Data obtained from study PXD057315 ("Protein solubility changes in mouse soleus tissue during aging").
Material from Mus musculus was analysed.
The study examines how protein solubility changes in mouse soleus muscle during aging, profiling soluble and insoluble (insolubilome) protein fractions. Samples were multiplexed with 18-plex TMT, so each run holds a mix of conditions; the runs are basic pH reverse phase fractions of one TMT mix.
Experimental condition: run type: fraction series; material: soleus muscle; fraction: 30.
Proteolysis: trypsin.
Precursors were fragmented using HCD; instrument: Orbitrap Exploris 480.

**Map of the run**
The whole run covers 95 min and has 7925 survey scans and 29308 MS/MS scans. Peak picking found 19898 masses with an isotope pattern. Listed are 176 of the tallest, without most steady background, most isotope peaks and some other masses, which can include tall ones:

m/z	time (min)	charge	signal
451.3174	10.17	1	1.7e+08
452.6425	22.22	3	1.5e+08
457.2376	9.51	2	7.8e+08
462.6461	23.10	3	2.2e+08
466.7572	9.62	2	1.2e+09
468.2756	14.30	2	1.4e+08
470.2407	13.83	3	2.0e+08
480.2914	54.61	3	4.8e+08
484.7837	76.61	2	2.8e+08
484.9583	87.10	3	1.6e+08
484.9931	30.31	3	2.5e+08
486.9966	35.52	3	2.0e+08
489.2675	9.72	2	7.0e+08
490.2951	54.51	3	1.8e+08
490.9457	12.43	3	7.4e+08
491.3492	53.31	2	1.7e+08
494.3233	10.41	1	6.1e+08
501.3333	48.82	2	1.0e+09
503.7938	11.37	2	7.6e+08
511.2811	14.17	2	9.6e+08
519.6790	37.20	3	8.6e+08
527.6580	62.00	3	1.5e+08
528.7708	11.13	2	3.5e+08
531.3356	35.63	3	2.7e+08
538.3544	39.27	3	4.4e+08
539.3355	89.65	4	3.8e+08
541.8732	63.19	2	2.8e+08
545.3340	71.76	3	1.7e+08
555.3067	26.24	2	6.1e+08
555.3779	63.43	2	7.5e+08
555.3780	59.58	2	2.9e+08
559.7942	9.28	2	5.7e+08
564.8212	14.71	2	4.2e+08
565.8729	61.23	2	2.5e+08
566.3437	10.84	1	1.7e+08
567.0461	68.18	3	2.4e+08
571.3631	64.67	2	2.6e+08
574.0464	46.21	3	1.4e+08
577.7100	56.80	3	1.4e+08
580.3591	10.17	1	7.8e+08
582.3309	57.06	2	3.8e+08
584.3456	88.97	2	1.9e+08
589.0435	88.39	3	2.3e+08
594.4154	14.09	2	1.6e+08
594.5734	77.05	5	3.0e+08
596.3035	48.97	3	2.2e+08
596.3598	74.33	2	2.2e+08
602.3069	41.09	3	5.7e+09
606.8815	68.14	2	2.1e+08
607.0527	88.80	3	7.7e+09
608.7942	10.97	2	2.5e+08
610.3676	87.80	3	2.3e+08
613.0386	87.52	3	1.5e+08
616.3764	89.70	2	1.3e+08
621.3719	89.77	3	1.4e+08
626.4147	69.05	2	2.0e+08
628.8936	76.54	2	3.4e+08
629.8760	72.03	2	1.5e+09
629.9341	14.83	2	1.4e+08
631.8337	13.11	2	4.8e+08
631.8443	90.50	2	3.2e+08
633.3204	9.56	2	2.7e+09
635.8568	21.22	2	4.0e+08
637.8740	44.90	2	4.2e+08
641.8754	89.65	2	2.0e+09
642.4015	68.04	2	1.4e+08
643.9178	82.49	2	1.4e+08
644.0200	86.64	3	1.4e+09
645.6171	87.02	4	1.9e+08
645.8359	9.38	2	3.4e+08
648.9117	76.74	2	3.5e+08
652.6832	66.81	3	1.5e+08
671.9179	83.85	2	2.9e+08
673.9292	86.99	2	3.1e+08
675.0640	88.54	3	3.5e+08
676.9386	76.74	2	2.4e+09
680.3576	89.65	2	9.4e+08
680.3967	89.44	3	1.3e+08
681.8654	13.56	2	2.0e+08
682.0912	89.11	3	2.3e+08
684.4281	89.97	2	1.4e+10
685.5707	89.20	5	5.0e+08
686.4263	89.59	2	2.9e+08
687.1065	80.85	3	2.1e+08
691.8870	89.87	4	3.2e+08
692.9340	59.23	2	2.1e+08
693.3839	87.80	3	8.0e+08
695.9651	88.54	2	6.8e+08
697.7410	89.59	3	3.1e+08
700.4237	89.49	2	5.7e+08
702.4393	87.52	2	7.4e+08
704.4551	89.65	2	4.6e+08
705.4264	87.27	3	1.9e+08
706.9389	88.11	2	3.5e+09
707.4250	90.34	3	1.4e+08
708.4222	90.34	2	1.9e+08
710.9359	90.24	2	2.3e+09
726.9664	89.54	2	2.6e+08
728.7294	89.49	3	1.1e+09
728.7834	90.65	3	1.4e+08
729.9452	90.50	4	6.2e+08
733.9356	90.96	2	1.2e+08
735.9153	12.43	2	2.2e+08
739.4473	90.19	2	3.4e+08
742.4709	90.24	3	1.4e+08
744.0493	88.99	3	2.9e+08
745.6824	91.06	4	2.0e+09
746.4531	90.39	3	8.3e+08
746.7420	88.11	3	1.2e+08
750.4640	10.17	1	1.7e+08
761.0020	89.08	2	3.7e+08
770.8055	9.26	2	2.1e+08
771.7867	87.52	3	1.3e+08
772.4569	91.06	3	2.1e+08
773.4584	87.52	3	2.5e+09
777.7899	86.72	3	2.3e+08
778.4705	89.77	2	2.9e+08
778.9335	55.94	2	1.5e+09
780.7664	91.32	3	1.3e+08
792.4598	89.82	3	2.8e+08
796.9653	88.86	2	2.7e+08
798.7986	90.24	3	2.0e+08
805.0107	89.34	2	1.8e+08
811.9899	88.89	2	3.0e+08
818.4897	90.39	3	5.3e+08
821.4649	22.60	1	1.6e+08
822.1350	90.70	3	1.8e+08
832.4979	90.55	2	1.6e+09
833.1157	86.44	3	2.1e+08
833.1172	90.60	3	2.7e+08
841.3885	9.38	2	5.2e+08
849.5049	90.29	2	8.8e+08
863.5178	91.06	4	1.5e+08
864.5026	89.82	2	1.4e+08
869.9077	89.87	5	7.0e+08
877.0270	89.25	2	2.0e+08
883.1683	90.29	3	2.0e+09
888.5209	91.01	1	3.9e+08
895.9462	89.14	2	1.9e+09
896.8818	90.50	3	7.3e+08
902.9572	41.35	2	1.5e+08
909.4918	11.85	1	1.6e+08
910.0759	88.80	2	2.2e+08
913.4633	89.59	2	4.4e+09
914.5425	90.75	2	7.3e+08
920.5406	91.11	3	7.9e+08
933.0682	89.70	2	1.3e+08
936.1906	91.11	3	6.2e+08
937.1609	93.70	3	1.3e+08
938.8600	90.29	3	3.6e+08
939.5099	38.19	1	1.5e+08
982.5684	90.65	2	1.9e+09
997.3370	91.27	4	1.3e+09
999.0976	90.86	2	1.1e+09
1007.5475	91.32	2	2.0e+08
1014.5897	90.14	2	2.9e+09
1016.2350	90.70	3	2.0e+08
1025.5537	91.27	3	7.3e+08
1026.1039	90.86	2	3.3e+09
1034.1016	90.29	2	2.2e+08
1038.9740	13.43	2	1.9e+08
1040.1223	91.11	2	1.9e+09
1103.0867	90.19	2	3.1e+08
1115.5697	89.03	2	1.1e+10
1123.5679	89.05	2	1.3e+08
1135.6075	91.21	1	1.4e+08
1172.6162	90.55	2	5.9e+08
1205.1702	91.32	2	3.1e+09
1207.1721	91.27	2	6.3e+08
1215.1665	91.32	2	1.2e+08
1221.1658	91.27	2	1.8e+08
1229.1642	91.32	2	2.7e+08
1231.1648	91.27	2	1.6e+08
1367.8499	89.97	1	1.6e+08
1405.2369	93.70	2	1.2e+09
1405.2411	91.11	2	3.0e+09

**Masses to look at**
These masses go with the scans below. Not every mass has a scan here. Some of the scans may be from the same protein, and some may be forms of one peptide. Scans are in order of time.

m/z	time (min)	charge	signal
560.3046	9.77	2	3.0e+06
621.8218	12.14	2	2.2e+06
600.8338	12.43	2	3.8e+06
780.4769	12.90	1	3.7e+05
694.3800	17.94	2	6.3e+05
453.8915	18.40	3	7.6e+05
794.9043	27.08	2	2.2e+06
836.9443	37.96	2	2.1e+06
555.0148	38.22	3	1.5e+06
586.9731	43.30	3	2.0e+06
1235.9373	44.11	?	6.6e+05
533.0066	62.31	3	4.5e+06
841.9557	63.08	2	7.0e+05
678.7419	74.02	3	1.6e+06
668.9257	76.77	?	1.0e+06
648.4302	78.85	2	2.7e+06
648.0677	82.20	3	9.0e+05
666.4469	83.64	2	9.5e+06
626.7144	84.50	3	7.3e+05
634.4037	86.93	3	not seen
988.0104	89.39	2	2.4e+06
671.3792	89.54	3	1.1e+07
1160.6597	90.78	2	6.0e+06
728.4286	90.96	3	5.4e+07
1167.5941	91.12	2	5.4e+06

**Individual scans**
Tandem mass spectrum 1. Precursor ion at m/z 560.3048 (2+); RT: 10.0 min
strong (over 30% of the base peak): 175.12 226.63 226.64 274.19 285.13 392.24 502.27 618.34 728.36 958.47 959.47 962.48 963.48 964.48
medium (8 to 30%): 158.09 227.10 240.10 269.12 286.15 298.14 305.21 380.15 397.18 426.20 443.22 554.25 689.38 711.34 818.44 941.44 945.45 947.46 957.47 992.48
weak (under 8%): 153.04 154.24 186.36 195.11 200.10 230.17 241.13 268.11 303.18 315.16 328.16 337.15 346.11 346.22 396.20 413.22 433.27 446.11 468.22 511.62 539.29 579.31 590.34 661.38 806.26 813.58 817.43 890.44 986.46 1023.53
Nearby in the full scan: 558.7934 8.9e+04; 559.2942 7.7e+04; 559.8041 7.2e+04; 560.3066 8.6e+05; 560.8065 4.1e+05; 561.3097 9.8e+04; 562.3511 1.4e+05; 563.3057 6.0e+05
Leading candidate: [+304.2071]-SPEAQQR [likely, 70%]; else anything else [long shot, 30%]
Peak assignments: 175.12 is y1; 502.27 is y4; 618.34 is b3; 392.24 is b1; 728.36 is y6; 298.14 is PEA internal; 158.09 is y1-NH3; 711.34 is y6-NH3; 689.38 is b4; 426.20 is PEAQ internal; 554.25 is PEAQQ internal; 305.21 is tag ion; 286.15 is y2-NH3; 303.18 is y2; 817.43 is b5; 413.22 is y3-H2O; 590.34 is a3; 661.38 is a4; 328.16 is AQQ internal

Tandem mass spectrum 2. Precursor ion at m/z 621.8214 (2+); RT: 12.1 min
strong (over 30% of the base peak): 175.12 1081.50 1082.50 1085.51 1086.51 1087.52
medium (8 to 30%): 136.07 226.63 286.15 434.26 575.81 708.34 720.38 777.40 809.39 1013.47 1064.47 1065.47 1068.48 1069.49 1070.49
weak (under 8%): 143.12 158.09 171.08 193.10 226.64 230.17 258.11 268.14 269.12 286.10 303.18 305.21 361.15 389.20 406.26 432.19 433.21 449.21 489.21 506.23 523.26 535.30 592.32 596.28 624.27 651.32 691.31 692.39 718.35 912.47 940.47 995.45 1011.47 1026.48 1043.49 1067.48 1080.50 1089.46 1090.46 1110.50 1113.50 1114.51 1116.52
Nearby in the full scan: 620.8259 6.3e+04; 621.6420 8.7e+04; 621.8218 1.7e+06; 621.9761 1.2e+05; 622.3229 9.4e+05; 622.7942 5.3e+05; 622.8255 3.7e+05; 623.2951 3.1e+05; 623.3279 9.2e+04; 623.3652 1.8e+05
Leading candidate: [+304.2071]-ETGQGYQR [near certain, 99%]
Peak assignments: 175.12 is y1; 809.39 is y7; 777.40 is b5; 136.07 is imm(Y); 286.15 is y2-NH3; 434.26 is b1; 720.38 is b4; 708.34 is y6; 940.47 is b6; 912.47 is a6; 592.32 is b3; 158.09 is y1-NH3; 535.30 is b2; 692.39 is a4; 523.26 is y4; 691.31 is y6-NH3; 506.23 is y4-NH3; 303.18 is y2; 406.26 is a1; 449.21 is y3-NH3; 305.21 is tag ion; 651.32 is y5

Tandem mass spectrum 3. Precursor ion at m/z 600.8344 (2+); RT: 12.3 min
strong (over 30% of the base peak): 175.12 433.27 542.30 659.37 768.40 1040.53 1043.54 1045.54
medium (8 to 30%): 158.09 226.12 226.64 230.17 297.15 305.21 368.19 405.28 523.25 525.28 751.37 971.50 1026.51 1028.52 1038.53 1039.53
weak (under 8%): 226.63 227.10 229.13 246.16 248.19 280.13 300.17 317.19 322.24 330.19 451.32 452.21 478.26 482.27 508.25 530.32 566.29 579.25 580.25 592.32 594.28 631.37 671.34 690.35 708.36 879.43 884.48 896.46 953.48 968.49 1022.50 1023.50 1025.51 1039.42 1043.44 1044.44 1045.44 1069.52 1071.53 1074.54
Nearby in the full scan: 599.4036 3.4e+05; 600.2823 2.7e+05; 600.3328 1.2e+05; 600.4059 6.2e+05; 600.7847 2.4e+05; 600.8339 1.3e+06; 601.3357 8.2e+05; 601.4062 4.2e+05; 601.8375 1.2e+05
Leading candidate: [+304.2071]-QPEPQAAR [near certain, 99%]
Peak assignments: 542.30 is y5; 768.40 is y7; 433.27 is b1; 175.12 is y1; 659.37 is b3; 525.28 is y5-NH3; 226.12 is PQ internal; 405.28 is a1; 297.15 is PQA internal; 751.37 is y7-NH3; 305.21 is tag ion; 368.19 is PQAA internal; 523.25 is PEPQA internal; 158.09 is y1-NH3; 631.37 is a3; 594.28 is PEPQAA internal; 227.10 is PE internal; 317.19 is y3; 452.21 is PEPQ internal; 300.17 is y3-NH3; 229.13 is y2-NH3; 246.16 is y2; 884.48 is b5; 592.32 is precursor-NH3++; 671.34 is y6; 530.32 is b2

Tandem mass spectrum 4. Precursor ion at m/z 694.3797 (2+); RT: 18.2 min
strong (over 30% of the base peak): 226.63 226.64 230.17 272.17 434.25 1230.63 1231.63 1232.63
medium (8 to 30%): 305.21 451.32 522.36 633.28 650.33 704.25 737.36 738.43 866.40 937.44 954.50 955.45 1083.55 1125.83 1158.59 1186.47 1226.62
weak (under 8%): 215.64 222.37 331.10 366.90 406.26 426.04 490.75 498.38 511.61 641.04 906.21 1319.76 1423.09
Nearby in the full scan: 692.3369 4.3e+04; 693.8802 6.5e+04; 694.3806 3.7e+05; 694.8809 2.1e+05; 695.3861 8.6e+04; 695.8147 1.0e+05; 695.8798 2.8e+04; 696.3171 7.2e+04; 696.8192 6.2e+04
Leading candidate: [+304.2071]-ESESEAK[+304.2071] [very likely, 95%]
Peak assignments: 434.25 is b1; 451.32 is y1; 866.40 is b5; 305.21 is tag ion; 522.36 is y2; 738.43 is y4; 650.33 is b3; 954.50 is y6; 937.44 is b6; 737.36 is b4; 406.26 is a1

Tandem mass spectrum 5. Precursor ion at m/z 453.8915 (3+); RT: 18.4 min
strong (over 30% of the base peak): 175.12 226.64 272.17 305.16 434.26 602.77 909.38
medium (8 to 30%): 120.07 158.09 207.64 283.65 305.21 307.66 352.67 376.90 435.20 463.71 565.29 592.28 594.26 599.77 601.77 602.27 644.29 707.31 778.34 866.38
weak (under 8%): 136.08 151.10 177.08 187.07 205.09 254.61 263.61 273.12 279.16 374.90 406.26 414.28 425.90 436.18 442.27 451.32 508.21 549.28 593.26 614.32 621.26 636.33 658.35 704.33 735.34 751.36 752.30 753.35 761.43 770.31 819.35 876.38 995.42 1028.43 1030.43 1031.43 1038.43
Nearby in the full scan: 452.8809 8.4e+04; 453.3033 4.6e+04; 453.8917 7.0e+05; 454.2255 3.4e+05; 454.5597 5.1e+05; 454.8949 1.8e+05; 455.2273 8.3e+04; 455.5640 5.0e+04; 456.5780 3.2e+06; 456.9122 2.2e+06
Leading candidate: [+304.2071]-EMADRYDR [near certain, 99%]
Peak assignments: 175.12 is y1; 434.26 is b1; 305.16 is y4++; 909.38 is y7-NH3; 778.34 is y6-NH3; 463.71 is y7++; 707.31 is y5-NH3; 305.21 is tag ion; 565.29 is b2; 158.09 is y1-NH3; 592.28 is y4-NH3; 435.20 is y3-H2O; 136.08 is imm(Y); 273.12 is y2-NH3; 436.18 is y3-NH3; 406.26 is a1; 187.07 is AD internal; 751.36 is b4; 636.33 is b3

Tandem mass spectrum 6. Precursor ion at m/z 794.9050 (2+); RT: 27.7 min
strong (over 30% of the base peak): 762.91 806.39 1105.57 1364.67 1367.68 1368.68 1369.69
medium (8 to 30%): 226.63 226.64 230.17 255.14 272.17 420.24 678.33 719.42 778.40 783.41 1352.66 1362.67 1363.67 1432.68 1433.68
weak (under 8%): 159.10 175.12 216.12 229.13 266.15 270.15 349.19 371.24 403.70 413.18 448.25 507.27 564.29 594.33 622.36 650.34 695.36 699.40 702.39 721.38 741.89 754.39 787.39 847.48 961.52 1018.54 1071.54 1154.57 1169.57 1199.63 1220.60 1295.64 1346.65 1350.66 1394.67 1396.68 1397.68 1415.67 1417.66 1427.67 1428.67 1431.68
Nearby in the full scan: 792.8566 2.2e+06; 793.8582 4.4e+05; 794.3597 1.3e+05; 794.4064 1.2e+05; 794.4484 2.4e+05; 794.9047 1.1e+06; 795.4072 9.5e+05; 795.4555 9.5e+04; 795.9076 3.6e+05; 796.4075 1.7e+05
Leading candidate: [+304.2071]-DSGNQPPAM[+15.9949]VPR [near certain, 99%]
Peak assignments: 762.91 is precursor-CH4SO++; 1105.57 is y11-CH4SO; 806.39 is b5; 719.42 is y7-CH4SO; 678.33 is b4; 272.17 is y2; 420.24 is b1; 778.40 is a5; 255.14 is y2-NH3; 783.41 is y7; 622.36 is y6-CH4SO; 650.34 is a4; 371.24 is y3; 1018.54 is y10-CH4SO; 1169.57 is y11; 507.27 is b2; 175.12 is y1; 1071.54 is b8; 564.29 is b3; 1154.57 is b9-CH4SO; 1397.68 is b11-H2O isotope; 961.52 is y9-CH4SO; 1396.68 is b11-H2O; 847.48 is y8-CH4SO

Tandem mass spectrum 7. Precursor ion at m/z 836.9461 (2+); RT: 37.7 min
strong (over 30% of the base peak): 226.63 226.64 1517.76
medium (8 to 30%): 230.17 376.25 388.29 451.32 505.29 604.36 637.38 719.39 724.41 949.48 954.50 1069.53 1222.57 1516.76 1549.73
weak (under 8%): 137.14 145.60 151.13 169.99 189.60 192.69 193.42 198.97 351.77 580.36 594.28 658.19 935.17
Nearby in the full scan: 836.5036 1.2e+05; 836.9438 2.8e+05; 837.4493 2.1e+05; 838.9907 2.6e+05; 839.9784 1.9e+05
Leading candidate: [+304.2071]-AEVDTESGEK[+304.2071] [near certain, 99%]
Peak assignments: 505.29 is b2; 451.32 is y1; 719.39 is b4; 724.41 is y4; 954.50 is y6; 376.25 is b1; 637.38 is y3; 1222.57 is b9; 949.48 is b6; 1069.53 is y7; 604.36 is b3; 580.36 is y2

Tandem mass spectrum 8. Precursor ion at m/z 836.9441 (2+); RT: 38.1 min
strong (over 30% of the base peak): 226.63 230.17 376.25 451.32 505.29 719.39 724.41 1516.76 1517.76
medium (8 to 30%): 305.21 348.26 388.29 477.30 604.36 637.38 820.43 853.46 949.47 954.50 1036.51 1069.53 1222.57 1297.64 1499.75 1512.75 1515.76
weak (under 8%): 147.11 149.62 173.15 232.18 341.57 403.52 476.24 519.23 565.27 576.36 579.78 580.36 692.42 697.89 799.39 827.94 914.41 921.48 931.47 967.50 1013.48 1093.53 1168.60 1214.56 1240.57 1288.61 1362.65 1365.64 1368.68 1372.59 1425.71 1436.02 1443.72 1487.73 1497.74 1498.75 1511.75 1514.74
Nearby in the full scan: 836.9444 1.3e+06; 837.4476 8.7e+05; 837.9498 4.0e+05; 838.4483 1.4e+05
The same precursor as scan 7 and at about the same time. Recurring here: that scan's b6, b9, y1, y2, y3, y4, y6 and y7.
Leading candidate: [+304.2071]-AEVDTESGEK[+304.2071] [near certain, 99%]
Peak assignments: 505.29 is b2; 719.39 is b4; 724.41 is y4; 451.32 is y1; 376.25 is b1; 954.50 is y6; 305.21 is tag ion; 637.38 is y3; 949.47 is b6; 1069.53 is y7; 604.36 is b3; 348.26 is a1; 820.43 is b5; 1036.51 is b7; 1222.57 is b9; 853.46 is y5; 1297.64 is y9; 477.30 is a2; 1168.60 is y8; 580.36 is y2; 921.48 is a6; 827.94 is precursor-H2O++; 1093.53 is b8; 576.36 is a3; 931.47 is b6-H2O

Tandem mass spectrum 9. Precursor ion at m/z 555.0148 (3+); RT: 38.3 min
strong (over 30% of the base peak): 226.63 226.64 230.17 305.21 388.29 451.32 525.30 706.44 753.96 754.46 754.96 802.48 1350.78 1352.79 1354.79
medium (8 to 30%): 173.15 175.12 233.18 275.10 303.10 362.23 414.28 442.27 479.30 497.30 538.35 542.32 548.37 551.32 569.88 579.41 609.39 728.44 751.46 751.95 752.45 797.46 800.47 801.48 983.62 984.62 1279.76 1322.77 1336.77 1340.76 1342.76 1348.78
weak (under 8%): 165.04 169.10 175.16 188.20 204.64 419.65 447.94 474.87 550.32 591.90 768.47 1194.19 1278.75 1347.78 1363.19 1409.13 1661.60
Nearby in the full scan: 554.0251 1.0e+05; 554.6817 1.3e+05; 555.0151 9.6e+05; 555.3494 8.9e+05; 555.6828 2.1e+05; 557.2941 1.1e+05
Leading candidate: [+304.2071]-GYK[+304.2071]PASK[+304.2071] [near certain, 99%]
Peak assignments: 706.44 is y4; 305.21 is tag ion; 451.32 is y1; 525.30 is b2; 479.30 is b3++; 362.23 is b1; 538.35 is y2; 497.30 is a2; 569.88 is y5++; 609.39 is y3

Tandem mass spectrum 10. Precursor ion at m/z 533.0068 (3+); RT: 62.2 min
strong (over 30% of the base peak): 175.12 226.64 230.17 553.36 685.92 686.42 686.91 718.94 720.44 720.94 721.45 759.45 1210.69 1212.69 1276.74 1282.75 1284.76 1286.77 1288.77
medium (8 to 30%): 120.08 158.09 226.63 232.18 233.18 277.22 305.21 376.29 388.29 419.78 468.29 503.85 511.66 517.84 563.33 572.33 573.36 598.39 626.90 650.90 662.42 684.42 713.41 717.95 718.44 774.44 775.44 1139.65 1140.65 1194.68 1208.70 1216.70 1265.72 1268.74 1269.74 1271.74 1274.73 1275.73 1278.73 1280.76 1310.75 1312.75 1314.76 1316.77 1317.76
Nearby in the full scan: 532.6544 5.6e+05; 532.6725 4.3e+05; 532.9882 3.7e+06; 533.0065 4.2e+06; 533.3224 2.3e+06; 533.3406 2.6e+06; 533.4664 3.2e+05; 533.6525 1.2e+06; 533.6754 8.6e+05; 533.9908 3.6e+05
Leading candidate: [+304.2071]-TK[+304.2071]PVAFAVR [very likely, 90%]
Peak assignments: 175.12 is y1; 553.36 is b5++; 759.45 is y7; 626.90 is b6++; 305.21 is tag ion; 120.08 is imm(F); 517.84 is b4++; 662.42 is b7++; 419.78 is b2++; 158.09 is y1-NH3; 563.33 is y5

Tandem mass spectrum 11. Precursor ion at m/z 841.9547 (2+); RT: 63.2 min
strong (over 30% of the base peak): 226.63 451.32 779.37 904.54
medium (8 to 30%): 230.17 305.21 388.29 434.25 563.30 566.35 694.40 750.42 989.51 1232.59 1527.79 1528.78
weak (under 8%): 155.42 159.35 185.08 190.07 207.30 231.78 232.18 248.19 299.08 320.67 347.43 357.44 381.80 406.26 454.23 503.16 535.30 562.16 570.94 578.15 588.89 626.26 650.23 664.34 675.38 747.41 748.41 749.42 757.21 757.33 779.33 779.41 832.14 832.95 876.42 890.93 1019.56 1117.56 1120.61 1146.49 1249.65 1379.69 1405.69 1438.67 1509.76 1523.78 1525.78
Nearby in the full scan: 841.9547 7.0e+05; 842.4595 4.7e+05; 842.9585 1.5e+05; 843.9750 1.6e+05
Leading candidate: [+304.2071]-EETDPLQDK[+304.2071] [near certain, 99%]
Peak assignments: 779.37 is b4; 904.54 is y5; 451.32 is y1; 434.25 is b1; 305.21 is tag ion; 989.51 is b6; 1232.59 is b8; 563.30 is b2; 566.35 is y2; 694.40 is y3; 1117.56 is b7; 1249.65 is y8; 454.23 is DPLQ internal; 1019.56 is y6; 664.34 is b3; 832.95 is precursor-H2O++; 876.42 is b5; 535.30 is a2; 1120.61 is y7; 406.26 is a1

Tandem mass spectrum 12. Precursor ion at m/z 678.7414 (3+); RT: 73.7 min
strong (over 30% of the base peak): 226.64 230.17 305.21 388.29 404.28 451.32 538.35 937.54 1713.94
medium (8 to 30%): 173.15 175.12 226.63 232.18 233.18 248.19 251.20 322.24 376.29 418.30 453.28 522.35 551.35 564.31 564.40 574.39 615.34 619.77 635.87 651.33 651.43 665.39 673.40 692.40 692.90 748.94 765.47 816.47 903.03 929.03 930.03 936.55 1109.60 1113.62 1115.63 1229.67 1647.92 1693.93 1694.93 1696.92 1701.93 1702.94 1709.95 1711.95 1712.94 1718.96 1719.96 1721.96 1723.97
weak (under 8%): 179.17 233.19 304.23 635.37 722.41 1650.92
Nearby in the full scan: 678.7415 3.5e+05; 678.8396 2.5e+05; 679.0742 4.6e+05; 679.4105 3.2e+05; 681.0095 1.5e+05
Leading candidate: [+304.2071]-VFNGK[+304.2071]DNISK[+304.2071] [near certain, 99%]
Peak assignments: 305.21 is tag ion; 404.28 is b1; 451.32 is y1; 538.35 is y2; 765.47 is y4; 376.29 is a1; 551.35 is b2; 651.43 is y3; 692.90 is b7++ isotope; 748.94 is b8++; 635.87 is b6++ isotope; 665.39 is b3; 692.40 is b7++; 635.37 is b6++; 722.41 is b4

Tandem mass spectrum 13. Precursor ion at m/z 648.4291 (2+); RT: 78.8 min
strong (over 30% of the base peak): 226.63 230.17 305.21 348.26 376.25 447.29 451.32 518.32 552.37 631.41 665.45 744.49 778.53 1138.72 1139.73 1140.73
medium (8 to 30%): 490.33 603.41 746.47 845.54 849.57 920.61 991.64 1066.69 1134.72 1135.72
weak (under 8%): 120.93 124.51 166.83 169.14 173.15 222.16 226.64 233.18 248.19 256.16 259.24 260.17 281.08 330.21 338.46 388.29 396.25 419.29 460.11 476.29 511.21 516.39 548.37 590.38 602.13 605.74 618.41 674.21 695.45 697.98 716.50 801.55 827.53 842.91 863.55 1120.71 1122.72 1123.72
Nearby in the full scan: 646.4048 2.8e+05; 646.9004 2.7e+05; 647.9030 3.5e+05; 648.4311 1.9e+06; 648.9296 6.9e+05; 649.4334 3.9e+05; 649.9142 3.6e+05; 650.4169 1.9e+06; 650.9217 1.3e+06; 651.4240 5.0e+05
Leading candidate: [+304.2071]-AAALLTK[+304.2071] [near certain, 99%]
Peak assignments: 631.41 is b4; 518.32 is b3; 376.25 is b1; 744.49 is b5; 552.37 is y2; 447.29 is b2; 665.45 is y3; 451.32 is y1; 778.53 is y4; 305.21 is tag ion; 348.26 is a1; 920.61 is y6; 849.57 is y5; 603.41 is a4; 845.54 is b6; 490.33 is a3; 827.53 is b6-H2O; 419.29 is a2; 716.50 is a5; 256.16 is AAL internal

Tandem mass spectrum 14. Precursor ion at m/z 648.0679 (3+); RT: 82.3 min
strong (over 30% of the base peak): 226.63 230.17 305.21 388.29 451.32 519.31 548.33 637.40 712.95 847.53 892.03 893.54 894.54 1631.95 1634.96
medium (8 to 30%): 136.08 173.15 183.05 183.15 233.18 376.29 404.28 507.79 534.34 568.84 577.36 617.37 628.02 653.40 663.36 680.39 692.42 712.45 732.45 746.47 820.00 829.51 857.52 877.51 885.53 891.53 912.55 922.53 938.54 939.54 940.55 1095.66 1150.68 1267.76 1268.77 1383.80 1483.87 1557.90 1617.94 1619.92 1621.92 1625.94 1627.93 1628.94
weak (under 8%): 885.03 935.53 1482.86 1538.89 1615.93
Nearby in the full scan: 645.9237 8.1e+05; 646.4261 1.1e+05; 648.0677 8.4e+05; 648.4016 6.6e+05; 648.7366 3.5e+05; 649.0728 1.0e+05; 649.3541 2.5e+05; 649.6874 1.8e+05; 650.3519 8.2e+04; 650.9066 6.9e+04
Leading candidate: [+304.2071]-VDGSK[+304.2071]PIWK[+304.2071] [near certain, 99%]
Peak assignments: 847.53 is y4; 451.32 is y1; 637.40 is y2; 305.21 is tag ion; 519.31 is b2; 548.33 is b5++; 404.28 is b1; 653.40 is b7++; 712.45 is y7++; 577.36 is GSK[+304.2071] internal; 663.36 is b4; 376.29 is a1; 1095.66 is b5

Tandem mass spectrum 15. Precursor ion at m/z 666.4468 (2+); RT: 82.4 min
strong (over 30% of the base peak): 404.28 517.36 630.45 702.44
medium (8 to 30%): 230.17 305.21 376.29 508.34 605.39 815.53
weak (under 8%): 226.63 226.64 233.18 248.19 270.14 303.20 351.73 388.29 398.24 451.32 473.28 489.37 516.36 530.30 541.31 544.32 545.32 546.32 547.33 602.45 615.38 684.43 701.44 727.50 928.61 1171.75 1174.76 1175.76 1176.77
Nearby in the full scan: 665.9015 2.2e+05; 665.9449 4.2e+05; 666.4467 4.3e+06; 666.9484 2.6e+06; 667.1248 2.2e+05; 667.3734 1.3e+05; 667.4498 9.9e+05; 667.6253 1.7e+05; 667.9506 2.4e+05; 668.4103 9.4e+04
Leading candidate: [+304.2071]-VILPPGK[+304.2071] [near certain, 99%]
Peak assignments: 702.44 is y4; 517.36 is b2; 404.28 is b1; 630.45 is b3; 605.39 is y3; 376.29 is a1; 508.34 is y2; 305.21 is tag ion; 815.53 is y5; 451.32 is y1; 489.37 is a2; 602.45 is a3; 928.61 is y6; 351.73 is y4++; 684.43 is y4-H2O; 727.50 is b4

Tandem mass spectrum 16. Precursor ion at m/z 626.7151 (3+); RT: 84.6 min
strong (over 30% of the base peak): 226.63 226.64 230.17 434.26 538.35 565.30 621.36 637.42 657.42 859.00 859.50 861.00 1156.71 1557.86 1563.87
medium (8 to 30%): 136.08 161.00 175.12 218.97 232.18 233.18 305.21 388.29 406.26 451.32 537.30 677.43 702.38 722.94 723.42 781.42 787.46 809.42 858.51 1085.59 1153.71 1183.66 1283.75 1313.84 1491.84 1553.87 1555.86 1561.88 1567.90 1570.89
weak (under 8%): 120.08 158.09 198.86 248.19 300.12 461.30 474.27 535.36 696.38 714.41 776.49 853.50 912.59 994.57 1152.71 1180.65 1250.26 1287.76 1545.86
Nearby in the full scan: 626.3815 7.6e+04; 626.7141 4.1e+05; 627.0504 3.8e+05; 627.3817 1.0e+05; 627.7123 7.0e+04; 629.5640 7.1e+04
Leading candidate: [+304.2071]-EMPFK[+304.2071]VSK[+304.2071] [near certain, 99%]
Peak assignments: 434.26 is b1; 565.30 is b2; 538.35 is y2; 657.42 is y6++; 637.42 is y3; 621.36 is b5++; 305.21 is tag ion; 451.32 is y1; 537.30 is a2; 722.94 is y7++; 677.43 is PFK[+304.2071] internal; 809.42 is b4; 406.26 is a1; 1313.84 is y6; 781.42 is a4; 535.36 is y4++; 714.41 is b7++; 776.49 is PFK[+304.2071]V internal; 120.08 is imm(F)

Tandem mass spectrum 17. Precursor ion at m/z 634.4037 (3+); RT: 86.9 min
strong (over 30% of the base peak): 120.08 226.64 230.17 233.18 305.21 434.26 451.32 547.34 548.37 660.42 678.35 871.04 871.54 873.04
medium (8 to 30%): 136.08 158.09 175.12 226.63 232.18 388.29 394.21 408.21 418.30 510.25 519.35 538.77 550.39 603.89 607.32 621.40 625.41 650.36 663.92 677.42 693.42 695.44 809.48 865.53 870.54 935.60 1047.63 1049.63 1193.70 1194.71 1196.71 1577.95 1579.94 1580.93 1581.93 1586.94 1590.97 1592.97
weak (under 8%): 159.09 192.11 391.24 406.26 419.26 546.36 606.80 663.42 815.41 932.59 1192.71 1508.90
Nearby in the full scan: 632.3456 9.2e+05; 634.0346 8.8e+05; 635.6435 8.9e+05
Leading candidate: [+304.2071]-EIIK[+304.2071]NFPK[+304.2071] [near certain, 99%]
Peak assignments: 548.37 is y2; 451.32 is y1; 305.21 is tag ion; 434.26 is b1; 547.34 is b2; 120.08 is imm(F); 660.42 is b3; 695.44 is y3; 809.48 is y4; 603.89 is b5++; 621.40 is y5++; 677.42 is b6++; 519.35 is a2; 406.26 is a1

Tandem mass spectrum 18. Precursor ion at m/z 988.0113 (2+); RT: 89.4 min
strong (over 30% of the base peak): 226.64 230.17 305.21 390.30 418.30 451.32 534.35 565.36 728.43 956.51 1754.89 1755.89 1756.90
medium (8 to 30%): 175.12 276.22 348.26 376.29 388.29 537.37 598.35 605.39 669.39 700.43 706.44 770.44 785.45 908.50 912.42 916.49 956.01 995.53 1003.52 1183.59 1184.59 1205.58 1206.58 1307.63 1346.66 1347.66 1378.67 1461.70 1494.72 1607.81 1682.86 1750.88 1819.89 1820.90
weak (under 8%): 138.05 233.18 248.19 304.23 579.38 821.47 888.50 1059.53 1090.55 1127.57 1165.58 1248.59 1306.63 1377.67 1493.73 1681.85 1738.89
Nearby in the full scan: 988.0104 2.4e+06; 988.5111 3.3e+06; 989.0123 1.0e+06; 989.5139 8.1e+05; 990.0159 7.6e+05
Leading candidate: [+304.2071]-LFYGMSSDTAM[+15.9949]K[+304.2071] [near certain, 99%]
Peak assignments: 418.30 is b1; 305.21 is tag ion; 451.32 is y1; 565.36 is b2; 390.30 is a1; 534.35 is y2-CH4SO; 728.43 is b3; 706.44 is y4-CH4SO; 785.45 is b4; 916.49 is b5; 1205.58 is b8; 605.39 is y3-CH4SO; 700.43 is a3; 995.53 is y7-CH4SO; 1184.59 is y9-CH4SO isotope; 1183.59 is y9-CH4SO; 537.37 is a2; 1347.66 is y10-CH4SO isotope; 598.35 is y2; 908.50 is y6-CH4SO; 1003.52 is b6; 770.44 is y4; 669.39 is y3; 956.01 is precursor-CH4SO++; 1346.66 is y10-CH4SO; 821.47 is y5-CH4SO; 1493.73 is y11-CH4SO; 888.50 is a5; 1059.53 is y7; 1306.63 is b9; 1377.67 is b10; 1090.55 is b7

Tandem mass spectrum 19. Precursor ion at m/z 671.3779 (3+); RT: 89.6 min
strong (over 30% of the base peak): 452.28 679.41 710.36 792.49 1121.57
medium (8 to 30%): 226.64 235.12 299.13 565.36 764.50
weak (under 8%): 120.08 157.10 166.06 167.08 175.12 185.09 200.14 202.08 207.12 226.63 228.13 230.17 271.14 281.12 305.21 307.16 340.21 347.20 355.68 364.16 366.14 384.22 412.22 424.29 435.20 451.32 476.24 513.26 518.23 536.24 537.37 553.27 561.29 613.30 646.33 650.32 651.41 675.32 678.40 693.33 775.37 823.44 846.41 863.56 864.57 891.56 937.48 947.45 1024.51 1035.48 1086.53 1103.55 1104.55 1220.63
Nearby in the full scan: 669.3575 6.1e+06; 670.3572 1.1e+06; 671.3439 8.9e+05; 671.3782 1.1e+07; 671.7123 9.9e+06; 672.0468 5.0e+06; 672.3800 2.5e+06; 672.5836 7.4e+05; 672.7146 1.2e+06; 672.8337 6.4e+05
Leading candidate: [+304.2071]-FINLVPSNLPHEATR [near certain, 99%]
Peak assignments: 679.41 is b3; 1121.57 is y10; 710.36 is y6; 792.49 is b4; 452.28 is b1; 565.36 is b2; 299.13 is PSN internal; 764.50 is a4; 235.12 is PH internal; 651.41 is a3; 891.56 is b5; 1024.51 is y9; 281.12 is PSN-H2O internal; 1104.55 is y10-NH3; 424.29 is a1; 364.16 is PHE internal; 347.20 is y3; 693.33 is y6-NH3; 307.16 is y5++; 175.12 is y1; 937.48 is y8; 412.22 is PSNL internal; 613.30 is y5; 476.24 is y4; 823.44 is y7; 305.21 is tag ion; 185.09 is PS internal; 1103.55 is y10-H2O; 355.68 is y6++; 207.12 is PH-CO internal; 157.10 is PS-CO internal; 561.29 is y10++; 228.13 is IN internal; 1220.63 is y11; 167.08 is PS-H2O internal; 537.37 is a2; 536.24 is PHEAT internal; 120.08 is imm(F); 435.20 is PHEA internal; 200.14 is IN-CO internal; 646.33 is PSNLPH internal; 202.08 is SN internal; 863.56 is a5

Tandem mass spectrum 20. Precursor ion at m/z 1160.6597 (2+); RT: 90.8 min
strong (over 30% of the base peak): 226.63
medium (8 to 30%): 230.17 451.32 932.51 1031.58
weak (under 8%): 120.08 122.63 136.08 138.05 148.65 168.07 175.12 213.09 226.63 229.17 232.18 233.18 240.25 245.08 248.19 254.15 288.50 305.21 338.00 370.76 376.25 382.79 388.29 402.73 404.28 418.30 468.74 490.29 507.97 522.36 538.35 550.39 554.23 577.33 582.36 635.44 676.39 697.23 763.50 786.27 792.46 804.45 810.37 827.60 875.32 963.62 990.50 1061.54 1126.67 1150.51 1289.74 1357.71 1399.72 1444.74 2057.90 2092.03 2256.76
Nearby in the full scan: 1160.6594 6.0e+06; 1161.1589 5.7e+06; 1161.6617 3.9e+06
Leading candidate: [+304.2071]-GQSVQQVYYSIGALAK[+304.2071] [near certain, 99%]
Peak assignments: 451.32 is y1; 1031.58 is b7; 932.51 is b6; 763.50 is y5; 522.36 is y2; 804.45 is b5; 305.21 is tag ion; 676.39 is b4; 577.33 is b3; 1289.74 is y9; 1126.67 is y8; 490.29 is b2; 1444.74 is b10; 963.62 is y7; 1357.71 is b9; 136.08 is imm(Y); 635.44 is y3

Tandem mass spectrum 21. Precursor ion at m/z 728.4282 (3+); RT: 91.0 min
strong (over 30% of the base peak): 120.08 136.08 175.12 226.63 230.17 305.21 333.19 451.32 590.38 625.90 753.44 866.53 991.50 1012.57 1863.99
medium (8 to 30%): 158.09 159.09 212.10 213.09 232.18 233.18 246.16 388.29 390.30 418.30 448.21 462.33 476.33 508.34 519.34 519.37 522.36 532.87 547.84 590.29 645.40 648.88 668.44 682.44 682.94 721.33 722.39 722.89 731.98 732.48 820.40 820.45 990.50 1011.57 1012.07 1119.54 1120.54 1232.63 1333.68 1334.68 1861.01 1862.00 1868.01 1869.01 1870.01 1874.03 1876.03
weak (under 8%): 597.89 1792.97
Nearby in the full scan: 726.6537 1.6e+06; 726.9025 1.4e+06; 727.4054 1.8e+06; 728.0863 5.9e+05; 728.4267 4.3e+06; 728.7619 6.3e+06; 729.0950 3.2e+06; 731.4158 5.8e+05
Leading candidate: [+304.2071]-LK[+304.2071]TIEGIVMAADSAR [near certain, 99%]
Peak assignments: 333.19 is y3; 175.12 is y1; 305.21 is tag ion; 991.50 is y10 isotope; 625.90 is b6++; 990.50 is y10; 682.94 is b7++ isotope; 418.30 is b1; 732.48 is b8++ isotope; 682.44 is b7++; 1120.54 is y11 isotope; 1334.68 is y13 isotope; 1119.54 is y11; 820.40 is y8; 390.30 is a1; 476.33 is b3++; 158.09 is y1-NH3; 731.98 is b8++; 1333.68 is y13; 590.29 is y6; 721.33 is y7; 1232.63 is y12; 532.87 is b4++; 246.16 is y2; 448.21 is y4

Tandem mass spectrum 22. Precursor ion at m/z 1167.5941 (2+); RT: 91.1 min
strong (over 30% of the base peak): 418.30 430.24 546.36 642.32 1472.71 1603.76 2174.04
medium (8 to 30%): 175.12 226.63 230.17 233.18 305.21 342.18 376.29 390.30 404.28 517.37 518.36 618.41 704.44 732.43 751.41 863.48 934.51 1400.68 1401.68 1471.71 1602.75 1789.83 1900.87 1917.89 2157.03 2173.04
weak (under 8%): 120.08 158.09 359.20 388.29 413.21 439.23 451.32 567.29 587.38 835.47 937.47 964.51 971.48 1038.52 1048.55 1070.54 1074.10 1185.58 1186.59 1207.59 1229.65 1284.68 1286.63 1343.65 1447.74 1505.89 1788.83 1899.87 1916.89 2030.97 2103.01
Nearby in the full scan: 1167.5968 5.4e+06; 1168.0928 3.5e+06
Leading candidate: [+304.2071]-LQWMAGGTFTGEALQYTR [near certain, 99%]
Peak assignments: 418.30 is b1; 546.36 is b2; 1472.71 is y14 isotope; 305.21 is tag ion; 175.12 is y1; 1401.68 is y13 isotope; 732.43 is b3; 1471.71 is y14; 390.30 is a1; 863.48 is b4; 751.41 is y6; 1400.68 is y13; 1602.75 is y15; 704.44 is a3; 934.51 is b5; 1900.87 is y17-NH3 isotope; 518.36 is a2; 937.47 is y8; 1343.65 is y12; 1788.83 is y16; 1038.52 is y9; 439.23 is y3; 835.47 is a4; 1286.63 is y11; 1916.89 is y17; 1185.58 is y10; 567.29 is y4; 1899.87 is y17-NH3; 158.09 is y1-NH3; 120.08 is imm(F); 1048.55 is b7

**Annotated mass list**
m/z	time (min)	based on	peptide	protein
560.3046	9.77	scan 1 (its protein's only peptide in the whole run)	[+304.2071]-SPEAQQR (uncertain)	Arhgef7, if the peptide is right (rests on one peptide)
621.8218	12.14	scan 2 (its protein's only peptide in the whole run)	[+304.2071]-ETGQGYQR	Apom (rests on one peptide)
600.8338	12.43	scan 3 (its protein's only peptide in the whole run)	[+304.2071]-QPEPQAAR	Tmem233 (rests on one peptide)
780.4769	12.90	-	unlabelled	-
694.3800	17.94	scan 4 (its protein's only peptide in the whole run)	[+304.2071]-ESESEAK[+304.2071]	Smarca2 (or a close relative) (rests on one peptide)
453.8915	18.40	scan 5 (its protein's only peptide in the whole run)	[+304.2071]-EMADRYDR	Ctps1 (rests on one peptide)
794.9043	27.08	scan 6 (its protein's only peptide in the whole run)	[+304.2071]-DSGNQPPAM[+15.9949]VPR	Gstk1 (rests on one peptide)
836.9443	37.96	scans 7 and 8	[+304.2071]-AEVDTESGEK[+304.2071]	Srl
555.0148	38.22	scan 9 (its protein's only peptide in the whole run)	[+304.2071]-GYK[+304.2071]PASK[+304.2071]	Atg9a (rests on one peptide)
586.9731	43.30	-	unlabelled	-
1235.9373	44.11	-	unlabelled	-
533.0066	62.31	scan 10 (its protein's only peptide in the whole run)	[+304.2071]-TK[+304.2071]PVAFAVR	Cacnb1 (or a close relative) (rests on one peptide)
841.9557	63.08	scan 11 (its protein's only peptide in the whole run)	[+304.2071]-EETDPLQDK[+304.2071]	Fam210a (rests on one peptide)
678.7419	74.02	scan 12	[+304.2071]-VFNGK[+304.2071]DNISK[+304.2071]	Cd36
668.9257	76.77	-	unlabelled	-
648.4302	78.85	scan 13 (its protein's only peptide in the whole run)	[+304.2071]-AAALLTK[+304.2071]	Ubxn4 (rests on one peptide)
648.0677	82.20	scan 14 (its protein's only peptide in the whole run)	[+304.2071]-VDGSK[+304.2071]PIWK[+304.2071]	Nufip2 (rests on one peptide)
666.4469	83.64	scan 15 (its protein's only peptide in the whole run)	[+304.2071]-VILPPGK[+304.2071]	Tufm (rests on one peptide)
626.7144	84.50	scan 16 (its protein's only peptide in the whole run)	[+304.2071]-EMPFK[+304.2071]VSK[+304.2071]	Serpinb6 (rests on one peptide)
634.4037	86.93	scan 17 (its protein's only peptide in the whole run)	[+304.2071]-EIIK[+304.2071]NFPK[+304.2071]	Carnmt1 (rests on one peptide)
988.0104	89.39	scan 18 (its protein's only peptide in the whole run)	[+304.2071]-LFYGMSSDTAM[+15.9949]K[+304.2071]	Gmpr (rests on one peptide)
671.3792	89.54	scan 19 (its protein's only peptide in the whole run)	[+304.2071]-FINLVPSNLPHEATR	Cyp2e1 (rests on one peptide)
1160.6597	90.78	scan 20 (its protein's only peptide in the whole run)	[+304.2071]-GQSVQQVYYSIGALAK[+304.2071]	Myh6 (rests on one peptide)
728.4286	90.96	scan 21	[+304.2071]-LK[+304.2071]TIEGIVMAADSAR	Srl (or a close relative)
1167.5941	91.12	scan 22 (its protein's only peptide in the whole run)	[+304.2071]-LQWMAGGTFTGEALQYTR	Col6a1 (rests on one peptide)

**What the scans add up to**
- Scans 7, 8 and 21: 2 peptides of Isoform 2 of Sarcalumenin (Srl, Q7TQ48-1). These scans cover residues 298-307 and 580-594 of its 910 residues. 1 of the peptides could also come from a close relative.